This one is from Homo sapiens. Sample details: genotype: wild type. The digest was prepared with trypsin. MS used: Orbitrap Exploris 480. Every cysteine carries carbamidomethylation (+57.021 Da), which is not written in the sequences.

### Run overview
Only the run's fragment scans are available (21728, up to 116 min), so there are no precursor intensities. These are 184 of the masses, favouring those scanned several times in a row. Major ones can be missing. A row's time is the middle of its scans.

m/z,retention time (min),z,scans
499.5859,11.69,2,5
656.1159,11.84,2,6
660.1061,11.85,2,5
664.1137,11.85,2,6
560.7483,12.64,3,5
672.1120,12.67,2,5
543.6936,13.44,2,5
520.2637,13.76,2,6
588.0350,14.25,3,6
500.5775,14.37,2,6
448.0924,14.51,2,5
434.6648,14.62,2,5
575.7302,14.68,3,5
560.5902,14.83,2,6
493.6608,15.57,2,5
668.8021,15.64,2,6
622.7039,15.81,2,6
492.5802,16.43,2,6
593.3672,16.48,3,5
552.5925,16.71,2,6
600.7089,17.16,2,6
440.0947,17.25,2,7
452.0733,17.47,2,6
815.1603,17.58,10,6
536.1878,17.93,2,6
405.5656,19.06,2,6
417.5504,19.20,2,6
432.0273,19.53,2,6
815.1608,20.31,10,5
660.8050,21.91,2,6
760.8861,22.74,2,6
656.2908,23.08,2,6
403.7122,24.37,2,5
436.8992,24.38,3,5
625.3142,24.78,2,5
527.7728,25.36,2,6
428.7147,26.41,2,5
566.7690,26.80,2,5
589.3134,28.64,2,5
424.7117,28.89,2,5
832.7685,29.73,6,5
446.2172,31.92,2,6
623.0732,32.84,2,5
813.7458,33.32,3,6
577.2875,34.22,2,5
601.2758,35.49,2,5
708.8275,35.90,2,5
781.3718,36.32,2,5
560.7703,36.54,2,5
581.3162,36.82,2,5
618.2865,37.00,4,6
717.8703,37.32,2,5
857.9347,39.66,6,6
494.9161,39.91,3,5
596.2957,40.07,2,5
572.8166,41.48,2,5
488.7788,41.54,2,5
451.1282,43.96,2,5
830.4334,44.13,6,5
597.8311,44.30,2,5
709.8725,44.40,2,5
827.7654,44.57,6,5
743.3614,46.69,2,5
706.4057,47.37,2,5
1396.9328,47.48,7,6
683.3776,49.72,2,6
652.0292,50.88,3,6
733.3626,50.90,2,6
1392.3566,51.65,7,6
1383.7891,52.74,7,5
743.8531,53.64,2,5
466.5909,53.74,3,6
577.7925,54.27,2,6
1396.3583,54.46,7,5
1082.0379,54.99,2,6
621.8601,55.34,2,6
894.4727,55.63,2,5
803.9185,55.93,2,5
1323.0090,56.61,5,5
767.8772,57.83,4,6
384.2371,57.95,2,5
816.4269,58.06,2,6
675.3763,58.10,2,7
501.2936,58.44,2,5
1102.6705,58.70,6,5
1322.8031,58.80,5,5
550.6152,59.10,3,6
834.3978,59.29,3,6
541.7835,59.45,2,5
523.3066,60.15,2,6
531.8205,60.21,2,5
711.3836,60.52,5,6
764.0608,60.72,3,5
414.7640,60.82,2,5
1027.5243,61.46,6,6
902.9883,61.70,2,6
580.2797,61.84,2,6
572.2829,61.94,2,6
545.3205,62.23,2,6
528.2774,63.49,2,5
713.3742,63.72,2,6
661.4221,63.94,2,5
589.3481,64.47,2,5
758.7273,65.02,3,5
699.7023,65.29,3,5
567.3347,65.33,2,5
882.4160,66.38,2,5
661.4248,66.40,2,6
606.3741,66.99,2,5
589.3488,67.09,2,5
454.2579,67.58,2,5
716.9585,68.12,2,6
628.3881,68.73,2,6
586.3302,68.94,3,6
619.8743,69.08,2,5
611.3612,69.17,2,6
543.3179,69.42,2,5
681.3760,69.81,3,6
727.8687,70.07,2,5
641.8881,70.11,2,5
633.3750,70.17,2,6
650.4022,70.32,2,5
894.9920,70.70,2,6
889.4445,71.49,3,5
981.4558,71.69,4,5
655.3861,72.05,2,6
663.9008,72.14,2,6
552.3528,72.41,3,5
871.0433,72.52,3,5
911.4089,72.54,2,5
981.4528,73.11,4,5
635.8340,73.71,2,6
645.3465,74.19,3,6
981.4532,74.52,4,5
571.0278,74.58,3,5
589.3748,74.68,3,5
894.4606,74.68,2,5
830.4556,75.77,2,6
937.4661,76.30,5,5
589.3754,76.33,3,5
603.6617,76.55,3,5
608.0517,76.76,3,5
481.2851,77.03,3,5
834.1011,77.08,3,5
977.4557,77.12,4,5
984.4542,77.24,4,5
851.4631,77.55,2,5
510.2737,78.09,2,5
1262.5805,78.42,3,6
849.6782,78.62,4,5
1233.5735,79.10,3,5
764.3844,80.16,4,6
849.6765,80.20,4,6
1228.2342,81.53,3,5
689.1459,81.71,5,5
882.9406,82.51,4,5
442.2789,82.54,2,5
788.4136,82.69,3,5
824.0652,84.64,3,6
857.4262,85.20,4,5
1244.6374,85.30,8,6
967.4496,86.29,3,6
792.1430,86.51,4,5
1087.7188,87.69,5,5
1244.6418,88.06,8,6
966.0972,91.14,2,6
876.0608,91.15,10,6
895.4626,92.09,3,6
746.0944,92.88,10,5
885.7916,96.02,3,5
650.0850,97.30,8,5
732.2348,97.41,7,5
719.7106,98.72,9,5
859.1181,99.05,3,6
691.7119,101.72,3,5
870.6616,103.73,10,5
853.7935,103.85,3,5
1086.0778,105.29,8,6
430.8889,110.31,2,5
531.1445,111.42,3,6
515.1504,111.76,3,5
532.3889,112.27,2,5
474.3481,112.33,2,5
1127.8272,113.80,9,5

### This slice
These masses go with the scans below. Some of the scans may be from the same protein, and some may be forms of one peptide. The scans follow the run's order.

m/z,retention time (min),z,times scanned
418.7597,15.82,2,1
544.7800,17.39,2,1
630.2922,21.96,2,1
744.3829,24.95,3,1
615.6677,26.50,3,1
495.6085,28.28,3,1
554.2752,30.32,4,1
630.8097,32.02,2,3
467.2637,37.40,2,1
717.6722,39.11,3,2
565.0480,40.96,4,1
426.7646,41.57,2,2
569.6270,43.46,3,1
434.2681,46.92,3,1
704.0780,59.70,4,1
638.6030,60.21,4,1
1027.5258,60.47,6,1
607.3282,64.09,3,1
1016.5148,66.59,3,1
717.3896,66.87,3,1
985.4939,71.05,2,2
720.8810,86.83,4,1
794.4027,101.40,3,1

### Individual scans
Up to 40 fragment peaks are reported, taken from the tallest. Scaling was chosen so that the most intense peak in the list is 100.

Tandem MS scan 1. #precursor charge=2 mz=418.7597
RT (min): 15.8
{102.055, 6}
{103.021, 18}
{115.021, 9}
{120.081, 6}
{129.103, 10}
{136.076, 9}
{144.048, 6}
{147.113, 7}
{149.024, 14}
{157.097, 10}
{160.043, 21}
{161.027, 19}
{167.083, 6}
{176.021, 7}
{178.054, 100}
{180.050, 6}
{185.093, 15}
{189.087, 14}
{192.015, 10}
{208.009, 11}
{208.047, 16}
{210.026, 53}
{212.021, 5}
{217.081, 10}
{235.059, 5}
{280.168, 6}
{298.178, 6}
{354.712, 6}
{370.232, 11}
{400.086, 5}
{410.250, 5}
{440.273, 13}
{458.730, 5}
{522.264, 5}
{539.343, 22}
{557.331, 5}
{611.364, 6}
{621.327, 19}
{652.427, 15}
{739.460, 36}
Rank 1: PSIVHRK - near certain, 99%
Peak assignments: y1 (147.113); y3 (440.273); y4 (539.343); y5 (652.427); y6 (739.460); y6^2+ (370.232); b2 (185.093); b3 (298.178); y1-H2O (129.103); b2-H2O (167.083); b3-H2O (280.168); a2 (157.097); parent-NH3^2+ (410.250)

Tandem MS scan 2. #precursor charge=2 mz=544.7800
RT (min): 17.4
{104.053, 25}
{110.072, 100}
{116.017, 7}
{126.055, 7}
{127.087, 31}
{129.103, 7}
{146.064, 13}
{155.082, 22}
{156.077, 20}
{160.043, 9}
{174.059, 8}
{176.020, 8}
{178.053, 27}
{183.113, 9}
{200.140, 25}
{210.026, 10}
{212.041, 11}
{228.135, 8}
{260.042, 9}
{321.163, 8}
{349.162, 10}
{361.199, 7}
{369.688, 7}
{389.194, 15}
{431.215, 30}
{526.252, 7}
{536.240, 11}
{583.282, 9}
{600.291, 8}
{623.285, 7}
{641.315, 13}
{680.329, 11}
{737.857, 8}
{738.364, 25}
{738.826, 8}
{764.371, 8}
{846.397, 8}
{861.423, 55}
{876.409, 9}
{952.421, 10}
Rank 1: QVPGSNPARY - likely, 75%
Peak assignments: y7 (764.371); y8 (861.423); y8^2+ (431.215); b2 (228.135); b6 (583.282); a2 (200.140)

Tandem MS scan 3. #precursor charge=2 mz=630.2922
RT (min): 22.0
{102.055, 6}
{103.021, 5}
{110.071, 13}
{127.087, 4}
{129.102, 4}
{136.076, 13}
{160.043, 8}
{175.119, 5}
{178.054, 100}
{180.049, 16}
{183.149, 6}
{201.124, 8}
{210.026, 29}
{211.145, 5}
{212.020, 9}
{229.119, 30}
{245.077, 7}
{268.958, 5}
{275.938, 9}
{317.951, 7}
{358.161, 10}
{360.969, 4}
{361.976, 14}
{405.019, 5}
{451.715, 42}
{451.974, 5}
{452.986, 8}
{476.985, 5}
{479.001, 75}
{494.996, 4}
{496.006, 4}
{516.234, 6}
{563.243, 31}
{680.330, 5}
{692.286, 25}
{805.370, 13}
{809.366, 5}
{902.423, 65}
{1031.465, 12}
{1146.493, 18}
Rank 1: IDEPLEGSEDR - near certain, 99%
Peak assignments: y1 (175.119); y5 (563.243); y6 (692.286); y7 (805.370); y8 (902.423); y8^2+ (451.715); y9 (1031.465); y9^2+ (516.234); y10 (1146.493); b2 (229.119); b3 (358.161); a2 (201.124); PL-CO internal (183.149); PL internal (211.145); DE internal (245.077); immonium E (102.055)

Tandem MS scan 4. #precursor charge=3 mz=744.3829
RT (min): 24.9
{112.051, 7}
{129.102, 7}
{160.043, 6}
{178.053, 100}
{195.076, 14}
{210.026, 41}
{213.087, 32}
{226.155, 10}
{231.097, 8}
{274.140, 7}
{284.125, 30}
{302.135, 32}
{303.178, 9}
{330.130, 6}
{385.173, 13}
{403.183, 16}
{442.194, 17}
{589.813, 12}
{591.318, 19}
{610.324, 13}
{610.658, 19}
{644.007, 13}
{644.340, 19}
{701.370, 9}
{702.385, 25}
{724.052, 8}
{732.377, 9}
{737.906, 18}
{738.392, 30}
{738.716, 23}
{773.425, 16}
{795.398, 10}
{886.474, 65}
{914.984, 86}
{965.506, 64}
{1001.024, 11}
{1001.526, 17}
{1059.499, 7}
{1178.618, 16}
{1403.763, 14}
Rank 1: [Acetyl]-STATGPEAAPKPSAKSIYEQR - near certain, 99%
Peak assignments: y2 (303.178); y6 (795.398); y10 (1178.618); y10^2+ (589.813); y12 (1403.763); y12^2+ (702.385); y13^2+ (737.906); y14^2+ (773.425); y16^2+ (886.474); y17^2+ (914.984); y18^2+ (965.506); y18^3+ (644.007); y19^2+ (1001.024); y20^3+ (701.370); b2 (231.097); b3 (302.135); b4 (403.183); b2-H2O (213.087); b3-H2O (284.125); b4-H2O (385.173); b5-H2O (442.194); a3 (274.140); PK internal (226.155); y18^3+ iso1 (644.340); y19^2+ iso1 (1001.526)

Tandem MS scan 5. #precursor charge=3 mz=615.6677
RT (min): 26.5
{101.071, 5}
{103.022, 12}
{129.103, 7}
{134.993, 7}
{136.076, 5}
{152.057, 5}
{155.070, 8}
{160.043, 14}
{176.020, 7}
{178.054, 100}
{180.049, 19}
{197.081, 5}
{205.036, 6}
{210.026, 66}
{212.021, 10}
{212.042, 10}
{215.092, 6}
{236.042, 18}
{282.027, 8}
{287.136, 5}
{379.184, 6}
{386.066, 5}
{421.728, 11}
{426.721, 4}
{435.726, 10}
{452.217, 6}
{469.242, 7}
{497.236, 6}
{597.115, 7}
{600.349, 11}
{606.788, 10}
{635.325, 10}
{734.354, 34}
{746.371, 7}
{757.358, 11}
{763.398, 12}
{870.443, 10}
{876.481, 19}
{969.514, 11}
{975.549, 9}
Rank 1: GTGREQQIVIQSSGGLSK - very likely, 90%
Peak assignments: y8 (763.398); y9 (876.481); y10 (975.549); b7 (757.358); b7^2+ (379.184); b8 (870.443); b8^2+ (435.726); b9 (969.514); y1-H2O (129.103); y8-NH3 (746.371); b8-H2O^2+ (426.721); immonium Q (101.071)

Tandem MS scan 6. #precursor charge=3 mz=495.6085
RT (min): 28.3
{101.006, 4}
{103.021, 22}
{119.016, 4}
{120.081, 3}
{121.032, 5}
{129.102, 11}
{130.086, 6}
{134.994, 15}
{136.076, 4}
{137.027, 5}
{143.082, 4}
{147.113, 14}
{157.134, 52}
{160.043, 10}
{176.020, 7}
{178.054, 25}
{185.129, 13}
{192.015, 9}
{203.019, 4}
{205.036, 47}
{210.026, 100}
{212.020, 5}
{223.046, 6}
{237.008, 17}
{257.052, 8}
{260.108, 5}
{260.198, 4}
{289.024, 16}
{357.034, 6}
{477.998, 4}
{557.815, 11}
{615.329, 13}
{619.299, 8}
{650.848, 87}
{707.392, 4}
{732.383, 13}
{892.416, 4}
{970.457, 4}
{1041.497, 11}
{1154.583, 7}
Rank 1: AIADAEQRGELAIK - very likely, 90% or AIADAEQRGELALK - long shot, 5%
Peak assignments (top candidate): y1 (147.113); y2 (260.198); y10^2+ (557.815); y11^2+ (615.329); y12^2+ (650.848); y13^2+ (707.392); b2 (185.129); b10 (1041.497); b11 (1154.583); y1-H2O (129.102); y1-NH3 (130.086); a2 (157.134)

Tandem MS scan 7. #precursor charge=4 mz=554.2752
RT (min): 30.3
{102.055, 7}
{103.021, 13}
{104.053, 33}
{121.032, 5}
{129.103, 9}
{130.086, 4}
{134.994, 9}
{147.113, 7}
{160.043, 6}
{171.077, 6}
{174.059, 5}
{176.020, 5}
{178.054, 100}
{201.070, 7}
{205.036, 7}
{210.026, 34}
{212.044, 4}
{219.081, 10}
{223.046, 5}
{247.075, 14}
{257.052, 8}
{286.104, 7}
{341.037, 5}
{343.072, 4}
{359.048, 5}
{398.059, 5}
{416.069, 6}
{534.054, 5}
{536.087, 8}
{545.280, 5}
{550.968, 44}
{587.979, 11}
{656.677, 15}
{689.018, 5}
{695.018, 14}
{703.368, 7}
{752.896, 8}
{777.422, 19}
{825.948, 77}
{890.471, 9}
Rank 1: MDSTEPPYSQK[Methyl]RYEEIVK - long shot, 30%
Peak assignments: y1 (147.113); y12^2+ (777.422); y13^2+ (825.948); y13^3+ (550.968); y14^2+ (890.471); y16^3+ (656.677); y17^3+ (695.018); b2 (247.075); y1-H2O (129.103); y1-NH3 (130.086); a2 (219.081); immonium E (102.055); immonium M (104.053)

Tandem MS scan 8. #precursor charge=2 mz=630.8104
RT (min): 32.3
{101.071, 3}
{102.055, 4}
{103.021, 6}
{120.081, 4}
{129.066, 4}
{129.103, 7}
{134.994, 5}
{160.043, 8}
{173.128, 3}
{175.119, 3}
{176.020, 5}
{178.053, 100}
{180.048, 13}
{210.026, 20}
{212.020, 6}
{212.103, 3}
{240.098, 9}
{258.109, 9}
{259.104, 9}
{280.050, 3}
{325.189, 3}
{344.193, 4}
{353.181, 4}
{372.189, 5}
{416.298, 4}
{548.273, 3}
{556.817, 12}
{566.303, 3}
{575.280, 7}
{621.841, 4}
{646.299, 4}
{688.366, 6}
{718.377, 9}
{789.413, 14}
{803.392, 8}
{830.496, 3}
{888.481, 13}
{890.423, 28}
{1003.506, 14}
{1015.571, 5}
Rank 1: EQISDIDDAVR - near certain, 99%
Peak assignments: y1 (175.119); y5 (575.280); y6 (688.366); y7 (803.392); y8 (890.423); y9 (1003.506); b2 (258.109); b2-H2O (240.098); b3-H2O (353.181); a1 (102.055); immonium Q (101.071)

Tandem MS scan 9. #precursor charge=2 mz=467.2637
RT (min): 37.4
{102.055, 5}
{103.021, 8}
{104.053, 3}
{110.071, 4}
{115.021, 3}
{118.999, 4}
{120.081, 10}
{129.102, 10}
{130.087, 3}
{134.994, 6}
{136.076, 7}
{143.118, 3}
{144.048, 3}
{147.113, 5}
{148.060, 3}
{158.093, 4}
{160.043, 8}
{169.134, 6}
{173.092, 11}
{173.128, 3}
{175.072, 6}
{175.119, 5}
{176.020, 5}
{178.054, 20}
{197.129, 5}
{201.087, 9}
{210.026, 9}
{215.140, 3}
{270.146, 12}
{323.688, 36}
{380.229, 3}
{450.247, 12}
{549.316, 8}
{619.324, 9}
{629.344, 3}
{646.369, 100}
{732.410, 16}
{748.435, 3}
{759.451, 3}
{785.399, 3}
Rank 1: SSIPVFQR - near certain, 99%
Peak assignments: y1 (175.119); y3 (450.247); y4 (549.316); y5 (646.369); y5^2+ (323.688); y6 (759.451); y6^2+ (380.229); b2 (175.072); y1-NH3 (158.093); y5-NH3 (629.344); b3-H2O (270.146); PV-CO internal (169.134); PV internal (197.129); immonium F (120.081)

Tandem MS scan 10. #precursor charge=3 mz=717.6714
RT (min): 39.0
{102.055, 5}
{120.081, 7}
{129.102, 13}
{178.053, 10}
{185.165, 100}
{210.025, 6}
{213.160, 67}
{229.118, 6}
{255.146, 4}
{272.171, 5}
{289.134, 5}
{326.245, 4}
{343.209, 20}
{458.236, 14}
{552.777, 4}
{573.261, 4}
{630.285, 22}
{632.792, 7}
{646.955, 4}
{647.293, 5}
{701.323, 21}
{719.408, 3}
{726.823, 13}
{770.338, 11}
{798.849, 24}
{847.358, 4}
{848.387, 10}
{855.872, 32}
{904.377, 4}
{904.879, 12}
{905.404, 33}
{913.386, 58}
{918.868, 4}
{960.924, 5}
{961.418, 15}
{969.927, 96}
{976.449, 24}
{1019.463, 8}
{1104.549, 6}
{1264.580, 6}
Rank 1: LVIDNGSGMCKAGFAGDDAPR - near certain, 99%
Peak assignments: y2 (272.171); y3 (343.209); y4 (458.236); y5 (573.261); y6 (630.285); y7 (701.323); y8 (848.387); y9 (905.404); y10 (976.449); y11 (1104.549); y11^2+ (552.777); y12 (1264.580); y12^2+ (632.792); y14^2+ (726.823); y15^2+ (770.338); y16^2+ (798.849); y17^2+ (855.872); y18^2+ (913.386); y19^2+ (969.927); y19^3+ (646.955); y20^2+ (1019.463); b2 (213.160); b3 (326.245); y2-NH3 (255.146); y17-NH3^2+ (847.358); y18-H2O^2+ (904.377); y18-NH3^2+ (904.879); y19-H2O^2+ (960.924); y19-NH3^2+ (961.418); a2 (185.165); ID internal (229.118); CK internal (289.134); immonium F (120.081); y19^3+ iso1 (647.293)

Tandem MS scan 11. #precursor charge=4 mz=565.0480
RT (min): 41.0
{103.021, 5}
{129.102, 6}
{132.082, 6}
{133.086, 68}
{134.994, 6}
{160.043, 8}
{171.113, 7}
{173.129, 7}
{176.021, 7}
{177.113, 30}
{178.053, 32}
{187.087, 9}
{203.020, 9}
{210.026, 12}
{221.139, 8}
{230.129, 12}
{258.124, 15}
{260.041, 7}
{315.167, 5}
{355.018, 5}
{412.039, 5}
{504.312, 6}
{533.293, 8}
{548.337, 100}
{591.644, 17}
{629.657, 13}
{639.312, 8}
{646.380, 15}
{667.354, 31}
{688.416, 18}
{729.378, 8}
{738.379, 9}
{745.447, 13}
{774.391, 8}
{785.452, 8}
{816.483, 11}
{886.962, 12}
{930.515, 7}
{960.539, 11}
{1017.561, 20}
Rank 1: AWINPKEGCKVHVVFSTER - very likely, 90%
Peak assignments: y5 (639.312); y6 (738.379); y13^2+ (774.391); y15^2+ (886.962); y15^3+ (591.644); y16^3+ (629.657); y17^3+ (667.354); y18^3+ (729.378); b2 (258.124); a2 (230.129); KEG internal (315.167)

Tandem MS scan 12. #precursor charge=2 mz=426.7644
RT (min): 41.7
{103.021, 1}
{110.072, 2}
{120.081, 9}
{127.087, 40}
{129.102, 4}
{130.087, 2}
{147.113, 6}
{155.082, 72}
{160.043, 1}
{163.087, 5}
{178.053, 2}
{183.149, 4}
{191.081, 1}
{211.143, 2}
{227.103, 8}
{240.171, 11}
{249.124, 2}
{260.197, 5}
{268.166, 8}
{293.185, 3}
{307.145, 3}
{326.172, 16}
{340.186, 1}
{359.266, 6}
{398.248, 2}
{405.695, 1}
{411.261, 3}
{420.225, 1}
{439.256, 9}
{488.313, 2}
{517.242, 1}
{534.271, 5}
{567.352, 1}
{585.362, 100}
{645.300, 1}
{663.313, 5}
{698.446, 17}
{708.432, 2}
Rank 1: GPIPEVLK - near certain, 99%
Peak assignments: y1 (147.113); y2 (260.197); y3 (359.266); y4 (488.313); y5 (585.362); y5^2+ (293.185); y6 (698.446); y7^2+ (398.248); b2 (155.082); b3 (268.166); y1-H2O (129.102); y1-NH3 (130.087); y5-H2O (567.352); a2 (127.087); a3 (240.171); PI-CO internal (183.149); PI internal (211.143); PE internal (227.103); PEV internal (326.172); IPE internal (340.186); IPEV internal (439.256)

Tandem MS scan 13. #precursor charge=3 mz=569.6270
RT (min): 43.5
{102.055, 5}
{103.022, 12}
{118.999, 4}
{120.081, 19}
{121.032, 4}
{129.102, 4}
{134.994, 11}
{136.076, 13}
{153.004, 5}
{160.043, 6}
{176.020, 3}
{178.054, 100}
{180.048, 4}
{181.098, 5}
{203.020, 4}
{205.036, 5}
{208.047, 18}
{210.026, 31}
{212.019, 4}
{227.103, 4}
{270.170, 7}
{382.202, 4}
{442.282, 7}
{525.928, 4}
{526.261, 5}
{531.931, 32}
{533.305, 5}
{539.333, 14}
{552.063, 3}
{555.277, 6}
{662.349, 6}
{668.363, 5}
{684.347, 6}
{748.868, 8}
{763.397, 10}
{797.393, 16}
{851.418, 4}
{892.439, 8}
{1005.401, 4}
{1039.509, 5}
Rank 1: LPETNLFETEETRK - near certain, 99%
Peak assignments: y4 (533.305); y5 (662.349); y6 (763.397); y6^2+ (382.202); y7 (892.439); y8 (1039.509); y11^2+ (684.347); y12^2+ (748.868); y13^2+ (797.393); y13^3+ (531.931); b5 (555.277); b6 (668.363); y1-H2O (129.102); immonium E (102.055); immonium F (120.081)

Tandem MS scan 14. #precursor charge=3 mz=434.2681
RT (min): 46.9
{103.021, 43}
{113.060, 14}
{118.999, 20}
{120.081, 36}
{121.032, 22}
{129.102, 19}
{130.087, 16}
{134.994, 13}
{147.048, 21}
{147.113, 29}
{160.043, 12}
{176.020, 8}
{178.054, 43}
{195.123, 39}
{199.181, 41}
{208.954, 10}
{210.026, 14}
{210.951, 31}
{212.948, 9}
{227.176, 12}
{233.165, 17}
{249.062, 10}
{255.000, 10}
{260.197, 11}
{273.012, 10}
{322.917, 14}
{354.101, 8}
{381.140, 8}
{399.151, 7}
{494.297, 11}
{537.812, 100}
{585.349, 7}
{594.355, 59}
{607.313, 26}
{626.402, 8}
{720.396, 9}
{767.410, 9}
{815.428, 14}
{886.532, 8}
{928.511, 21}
Rank 1: ILSTIDRELLK - near certain, 99%
Peak assignments: y1 (147.113); y2 (260.197); y7 (886.532); y8^2+ (494.297); y9^2+ (537.812); y10^2+ (594.355); b2 (227.176); b8 (928.511); y1-H2O (129.102); y1-NH3 (130.087); y10-H2O^2+ (585.349); a2 (199.181)

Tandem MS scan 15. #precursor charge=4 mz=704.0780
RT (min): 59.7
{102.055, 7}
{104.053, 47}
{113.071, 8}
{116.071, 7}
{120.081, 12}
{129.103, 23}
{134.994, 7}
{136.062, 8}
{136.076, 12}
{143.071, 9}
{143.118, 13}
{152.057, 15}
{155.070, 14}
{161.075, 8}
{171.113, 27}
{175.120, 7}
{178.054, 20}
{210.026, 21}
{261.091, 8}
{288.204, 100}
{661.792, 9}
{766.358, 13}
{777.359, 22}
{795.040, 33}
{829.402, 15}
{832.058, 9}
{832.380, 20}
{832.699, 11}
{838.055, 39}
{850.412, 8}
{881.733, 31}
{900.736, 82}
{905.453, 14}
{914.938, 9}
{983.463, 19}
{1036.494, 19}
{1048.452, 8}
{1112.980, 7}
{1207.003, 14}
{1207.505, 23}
Rank 1: LGMESCGIHETTFNSIMKCDVDIR - near certain, 99%
Peak assignments: y1 (175.120); y2 (288.204); y6 (777.359); y7 (905.453); y8 (1036.494); y14^2+ (850.412); y15^2+ (914.938); y16^2+ (983.463); y20^3+ (795.040); y21^3+ (838.055); y22^3+ (881.733); y23^3+ (900.736); b2 (171.113); a2 (143.118); ME internal (261.091); immonium E (102.055); immonium M (104.053); immonium F (120.081)

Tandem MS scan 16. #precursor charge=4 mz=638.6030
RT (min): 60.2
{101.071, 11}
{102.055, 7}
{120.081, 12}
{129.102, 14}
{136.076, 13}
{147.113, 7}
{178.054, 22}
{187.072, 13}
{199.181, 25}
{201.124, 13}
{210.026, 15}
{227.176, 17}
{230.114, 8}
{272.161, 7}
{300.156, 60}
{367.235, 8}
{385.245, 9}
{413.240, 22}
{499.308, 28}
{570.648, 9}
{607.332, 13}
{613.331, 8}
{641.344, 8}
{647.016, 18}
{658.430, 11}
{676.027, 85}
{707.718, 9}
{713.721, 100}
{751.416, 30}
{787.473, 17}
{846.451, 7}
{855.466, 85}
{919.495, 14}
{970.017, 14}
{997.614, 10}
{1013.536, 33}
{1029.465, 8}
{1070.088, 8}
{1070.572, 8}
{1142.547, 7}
Rank 1: ADLLLSTQPGREEGSPLELERLK - near certain, 99%
Peak assignments: y1 (147.113); y5 (658.430); y6 (787.473); y8 (997.614); y8^2+ (499.308); y15^2+ (855.466); y15^3+ (570.648); y16^2+ (919.495); y16^3+ (613.331); y17^2+ (970.017); y17^3+ (647.016); y18^2+ (1013.536); y18^3+ (676.027); y19^2+ (1070.088); y19^3+ (713.721); y20^3+ (751.416); b2 (187.072); b3 (300.156); b4 (413.240); b12^2+ (641.344); y1-H2O (129.102); y15-H2O^2+ (846.451); a3 (272.161); a4 (385.245); LL-CO internal (199.181); LS internal (201.124); LL internal (227.176); TQ internal (230.114); immonium Q (101.071); immonium E (102.055)

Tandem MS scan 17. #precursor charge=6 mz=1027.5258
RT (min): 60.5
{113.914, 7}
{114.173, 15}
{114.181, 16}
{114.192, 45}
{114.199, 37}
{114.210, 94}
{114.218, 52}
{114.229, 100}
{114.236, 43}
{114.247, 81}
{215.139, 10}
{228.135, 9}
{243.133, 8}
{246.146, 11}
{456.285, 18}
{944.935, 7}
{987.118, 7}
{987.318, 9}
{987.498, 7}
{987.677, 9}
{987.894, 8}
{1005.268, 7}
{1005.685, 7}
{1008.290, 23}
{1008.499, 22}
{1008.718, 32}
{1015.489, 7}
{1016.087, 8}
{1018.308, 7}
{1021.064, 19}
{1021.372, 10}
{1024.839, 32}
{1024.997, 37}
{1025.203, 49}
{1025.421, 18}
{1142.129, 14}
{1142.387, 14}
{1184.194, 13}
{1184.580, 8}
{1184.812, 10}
Rank 1: no peptide assigned

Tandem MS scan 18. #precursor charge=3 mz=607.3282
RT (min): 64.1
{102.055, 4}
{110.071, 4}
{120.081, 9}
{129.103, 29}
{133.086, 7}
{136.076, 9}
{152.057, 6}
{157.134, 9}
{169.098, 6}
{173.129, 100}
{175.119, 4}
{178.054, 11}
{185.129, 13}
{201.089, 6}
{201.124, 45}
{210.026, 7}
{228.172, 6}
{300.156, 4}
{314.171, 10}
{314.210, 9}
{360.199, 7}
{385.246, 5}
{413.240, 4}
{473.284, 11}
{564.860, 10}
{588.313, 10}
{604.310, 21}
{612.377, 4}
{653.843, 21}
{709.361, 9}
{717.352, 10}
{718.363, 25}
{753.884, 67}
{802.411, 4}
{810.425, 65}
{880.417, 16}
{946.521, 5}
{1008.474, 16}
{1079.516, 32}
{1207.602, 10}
Rank 1: SIIAEVKAQYEDIANR - near certain, 99%
Peak assignments: y1 (175.119); y3 (360.199); y4 (473.284); y5 (588.313); y6 (717.352); y7 (880.417); y8 (1008.474); y9 (1079.516); y10 (1207.602); y10^2+ (604.310); y11^2+ (653.843); y12^2+ (718.363); y13^2+ (753.884); y14^2+ (810.425); b2 (201.124); b3 (314.210); b4 (385.246); y12-H2O^2+ (709.361); a2 (173.129); IA-CO internal (157.134); IA internal (185.129); AE internal (201.089); VK internal (228.172); AEV internal (300.156); IAE internal (314.171); IAEV internal (413.240); immonium E (102.055); immonium Y (136.076)

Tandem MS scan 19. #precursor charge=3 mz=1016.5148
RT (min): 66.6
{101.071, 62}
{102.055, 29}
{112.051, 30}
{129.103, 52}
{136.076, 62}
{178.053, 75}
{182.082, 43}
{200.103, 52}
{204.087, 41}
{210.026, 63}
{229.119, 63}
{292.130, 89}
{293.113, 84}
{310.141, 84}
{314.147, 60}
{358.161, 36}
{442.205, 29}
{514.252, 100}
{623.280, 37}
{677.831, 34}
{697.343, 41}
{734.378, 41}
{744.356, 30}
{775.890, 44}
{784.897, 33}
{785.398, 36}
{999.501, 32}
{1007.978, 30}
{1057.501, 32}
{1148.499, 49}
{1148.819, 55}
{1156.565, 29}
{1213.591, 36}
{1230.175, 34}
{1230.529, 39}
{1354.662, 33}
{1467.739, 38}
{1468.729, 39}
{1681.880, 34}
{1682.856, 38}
Rank 1: IDEPLEGSEDRIITITGTQDQIQNAQY - very likely, 90%
Peak assignments: y1 (182.082); y2 (310.141); y5 (623.280); b2 (229.119); b3 (358.161); b6 (697.343); b12 (1354.662); b12^2+ (677.831); b13 (1467.739); b13^2+ (734.378); b14^2+ (784.897); b15 (1681.880); b21^2+ (1156.565); y2-H2O (292.130); y2-NH3 (293.113); b14-H2O^2+ (775.890); QNA internal (314.147); QNAQ internal (442.205); immonium Q (101.071); immonium E (102.055); immonium Y (136.076); b14^2+ iso1 (785.398)

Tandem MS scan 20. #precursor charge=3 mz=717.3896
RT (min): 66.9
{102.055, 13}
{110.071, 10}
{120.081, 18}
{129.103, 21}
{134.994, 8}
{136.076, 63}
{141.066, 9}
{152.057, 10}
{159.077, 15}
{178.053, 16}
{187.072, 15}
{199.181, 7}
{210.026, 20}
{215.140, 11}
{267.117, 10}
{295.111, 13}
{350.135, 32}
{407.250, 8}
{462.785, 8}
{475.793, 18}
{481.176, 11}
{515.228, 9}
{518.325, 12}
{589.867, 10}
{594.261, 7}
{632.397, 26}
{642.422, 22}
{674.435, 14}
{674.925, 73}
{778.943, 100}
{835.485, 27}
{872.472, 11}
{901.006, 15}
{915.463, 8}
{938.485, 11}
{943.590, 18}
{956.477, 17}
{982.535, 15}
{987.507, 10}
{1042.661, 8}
Rank 1: GEYMIPCEKVSTLPAITLK - very likely, 90%
Peak assignments: y6 (642.422); y9 (943.590); y10 (1042.661); y14^2+ (778.943); y15^2+ (835.485); y16^2+ (901.006); y17^2+ (982.535); b2 (187.072); b3 (350.135); b4 (481.176); b5 (594.261); y1-H2O (129.103); a2 (159.077); TL internal (215.140); YM-CO internal (267.117); YM internal (295.111); PCEK internal (515.228); immonium E (102.055); immonium Y (136.076)

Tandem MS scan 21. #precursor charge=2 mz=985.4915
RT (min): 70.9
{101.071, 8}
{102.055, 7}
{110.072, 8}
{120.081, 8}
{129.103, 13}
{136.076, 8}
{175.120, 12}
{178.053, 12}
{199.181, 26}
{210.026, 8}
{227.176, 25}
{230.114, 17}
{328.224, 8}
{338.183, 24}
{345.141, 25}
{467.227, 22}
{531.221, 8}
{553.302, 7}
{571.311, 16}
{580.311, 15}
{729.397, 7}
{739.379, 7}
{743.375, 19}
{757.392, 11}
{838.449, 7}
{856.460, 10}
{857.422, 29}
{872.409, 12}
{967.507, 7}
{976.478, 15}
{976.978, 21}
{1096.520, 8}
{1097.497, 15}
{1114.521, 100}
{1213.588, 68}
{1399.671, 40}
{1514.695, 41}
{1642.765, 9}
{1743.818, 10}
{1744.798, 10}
Rank 1: LLTQDWVQENYLEYR - near certain, 99%
Peak assignments: y1 (175.120); y2 (338.183); y3 (467.227); y4 (580.311); y5 (743.375); y6 (857.422); y8 (1114.521); y9 (1213.588); y10 (1399.671); y11 (1514.695); y12 (1642.765); y13 (1743.818); y13^2+ (872.409); b2 (227.176); b3 (328.224); b5 (571.311); b6 (757.392); b7 (856.460); y8-NH3 (1097.497); b5-H2O (553.302); b6-H2O (739.379); b7-H2O (838.449); a2 (199.181); a6 (729.397); parent-H2O^2+ (976.478); parent-NH3^2+ (976.978); TQ internal (230.114); TQD internal (345.141); TQDW internal (531.221); immonium Q (101.071); immonium E (102.055); immonium Y (136.076)

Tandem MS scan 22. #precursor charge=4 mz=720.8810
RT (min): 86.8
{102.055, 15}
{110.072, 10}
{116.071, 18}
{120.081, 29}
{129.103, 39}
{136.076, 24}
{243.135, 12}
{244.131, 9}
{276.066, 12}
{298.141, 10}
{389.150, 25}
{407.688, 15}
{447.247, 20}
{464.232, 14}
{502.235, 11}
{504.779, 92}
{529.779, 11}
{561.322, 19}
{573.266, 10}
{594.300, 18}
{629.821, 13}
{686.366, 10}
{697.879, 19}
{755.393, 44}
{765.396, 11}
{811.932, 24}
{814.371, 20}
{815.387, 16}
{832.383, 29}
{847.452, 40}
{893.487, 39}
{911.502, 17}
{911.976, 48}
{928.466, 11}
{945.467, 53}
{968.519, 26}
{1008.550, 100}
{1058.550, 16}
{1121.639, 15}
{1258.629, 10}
Rank 1: KDGNASGTTLLEALDCILPPTRPTDKP - near certain, 99%
Peak assignments: y1 (116.071); y8 (911.502); y9 (1008.550); y9^2+ (504.779); y10 (1121.639); y10^2+ (561.322); y12^2+ (697.879); y13^2+ (755.393); y14^2+ (811.932); y15^2+ (847.452); y16^2+ (911.976); y17^2+ (968.519); b2 (244.131); b6 (573.266); b9 (832.383); b10 (945.467); b11 (1058.550); b11^2+ (529.779); b12^2+ (594.300); b13 (1258.629); b13^2+ (629.821); b14^2+ (686.366); y8-H2O (893.487); y8-H2O^2+ (447.247); b9-H2O (814.371); b9-H2O^2+ (407.688); b10-H2O^2+ (464.232); b18-NH3^2+ (928.466); LE internal (243.135); DC internal (276.066); LDC internal (389.150); LDCI internal (502.235); immonium E (102.055)

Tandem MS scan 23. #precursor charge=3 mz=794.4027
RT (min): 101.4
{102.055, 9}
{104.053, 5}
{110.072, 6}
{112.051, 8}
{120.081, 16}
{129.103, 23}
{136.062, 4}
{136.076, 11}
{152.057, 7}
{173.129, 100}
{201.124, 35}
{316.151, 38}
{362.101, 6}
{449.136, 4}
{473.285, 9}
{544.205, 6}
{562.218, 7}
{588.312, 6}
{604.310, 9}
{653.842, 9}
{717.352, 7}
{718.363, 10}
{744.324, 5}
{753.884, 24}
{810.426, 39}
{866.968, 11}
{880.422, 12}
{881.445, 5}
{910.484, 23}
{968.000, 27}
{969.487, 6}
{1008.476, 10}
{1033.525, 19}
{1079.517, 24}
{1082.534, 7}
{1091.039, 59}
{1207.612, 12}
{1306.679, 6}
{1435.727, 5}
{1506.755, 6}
Compared with scan 18, the neutral mass is about 561.22 Da heavier. Shared peaks include that scan's y8, y9, y10, y10^2+, y11^2+, y12^2+, y13^2+ and y14^2+.
Rank 1: SLDMDSIIAEVKAQYEDIANR - near certain, 99%
Peak assignments: y4 (473.285); y5 (588.312); y6 (717.352); y7 (880.422); y8 (1008.476); y9 (1079.517); y10 (1207.612); y10^2+ (604.310); y11 (1306.679); y11^2+ (653.842); y12 (1435.727); y12^2+ (718.363); y13 (1506.755); y13^2+ (753.884); y14^2+ (810.426); y15^2+ (866.968); y16^2+ (910.484); y17^2+ (968.000); y18^2+ (1033.525); y19^2+ (1091.039); b2 (201.124); b3 (316.151); b5 (562.218); b5-H2O (544.205); b7-H2O (744.324); a2 (173.129); DMD internal (362.101); DMDS internal (449.136); immonium E (102.055); immonium M (104.053); immonium Y (136.076)

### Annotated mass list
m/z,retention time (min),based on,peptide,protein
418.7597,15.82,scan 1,PSIVHRK,ACTG1 (or a close relative)
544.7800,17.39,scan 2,QVPGSNPARY (uncertain),"MAGEA4, if the peptide is right"
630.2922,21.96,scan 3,IDEPLEGSEDR,HNRNPK
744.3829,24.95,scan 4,[Acetyl]-STATGPEAAPKPSAKSIYEQR,EPS8L1
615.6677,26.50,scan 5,GTGREQQIVIQSSGGLSK,HSPA9
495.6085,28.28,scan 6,AIADAEQRGELAIK,KRT8 (or a close relative)
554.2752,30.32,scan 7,MDSTEPPYSQK[Methyl]RYEEIVK (only a guess),"EEF1A1 (or a close relative), if the peptide is right"
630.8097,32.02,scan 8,EQISDIDDAVR,SUB1
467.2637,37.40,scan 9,SSIPVFQR,GANAB
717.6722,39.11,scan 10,LVIDNGSGMCKAGFAGDDAPR,ACTG1 (or a close relative)
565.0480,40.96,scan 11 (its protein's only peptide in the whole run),AWINPKEGCKVHVVFSTER,RARRES1 (rests on one peptide)
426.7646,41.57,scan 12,GPIPEVLK,CTSD
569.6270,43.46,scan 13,LPETNLFETEETRK,KARS1
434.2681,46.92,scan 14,ILSTIDRELLK,PSMC4
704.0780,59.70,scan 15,LGMESCGIHETTFNSIMKCDVDIR,ACTG1 (or a close relative)
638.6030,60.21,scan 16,ADLLLSTQPGREEGSPLELERLK,SLC3A2
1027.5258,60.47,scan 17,no label,-
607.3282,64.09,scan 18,SIIAEVKAQYEDIANR,KRT8 (or a close relative)
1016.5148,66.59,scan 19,IDEPLEGSEDRIITITGTQDQIQNAQY,HNRNPK
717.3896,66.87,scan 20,GEYMIPCEKVSTLPAITLK,CTSD
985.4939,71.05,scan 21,LLTQDWVQENYLEYR,MAGEA4 (or a close relative)
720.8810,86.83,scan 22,KDGNASGTTLLEALDCILPPTRPTDKP,EEF1A1 (or a close relative)
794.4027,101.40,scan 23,SLDMDSIIAEVKAQYEDIANR,KRT8 (or a close relative)

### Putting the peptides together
- Scans 1, 10 and 15: 3 peptides of Actin, cytoplasmic 2 (ACTG1, P63261). These scans cover residues 8-28, 267-290 and 367-373 of its 375 residues. Each could also come from a close relative.
- Scans 3 and 19: 2 peptides of Heterogeneous nuclear ribonucleoprotein K (HNRNPK, P61978). These scans cover residues 423-449 of its 463 residues.
- Scans 6, 18 and 23: 3 peptides of Keratin, type II cytoskeletal 8 (KRT8, P05787). These scans cover residues 253-273 and 334-347 of its 483 residues. 2 of the peptides could also come from a close relative.
- Scans 12 and 20: 2 peptides of Cathepsin D (CTSD, P07339). These scans cover residues 65-72 and 323-341 of its 412 residues.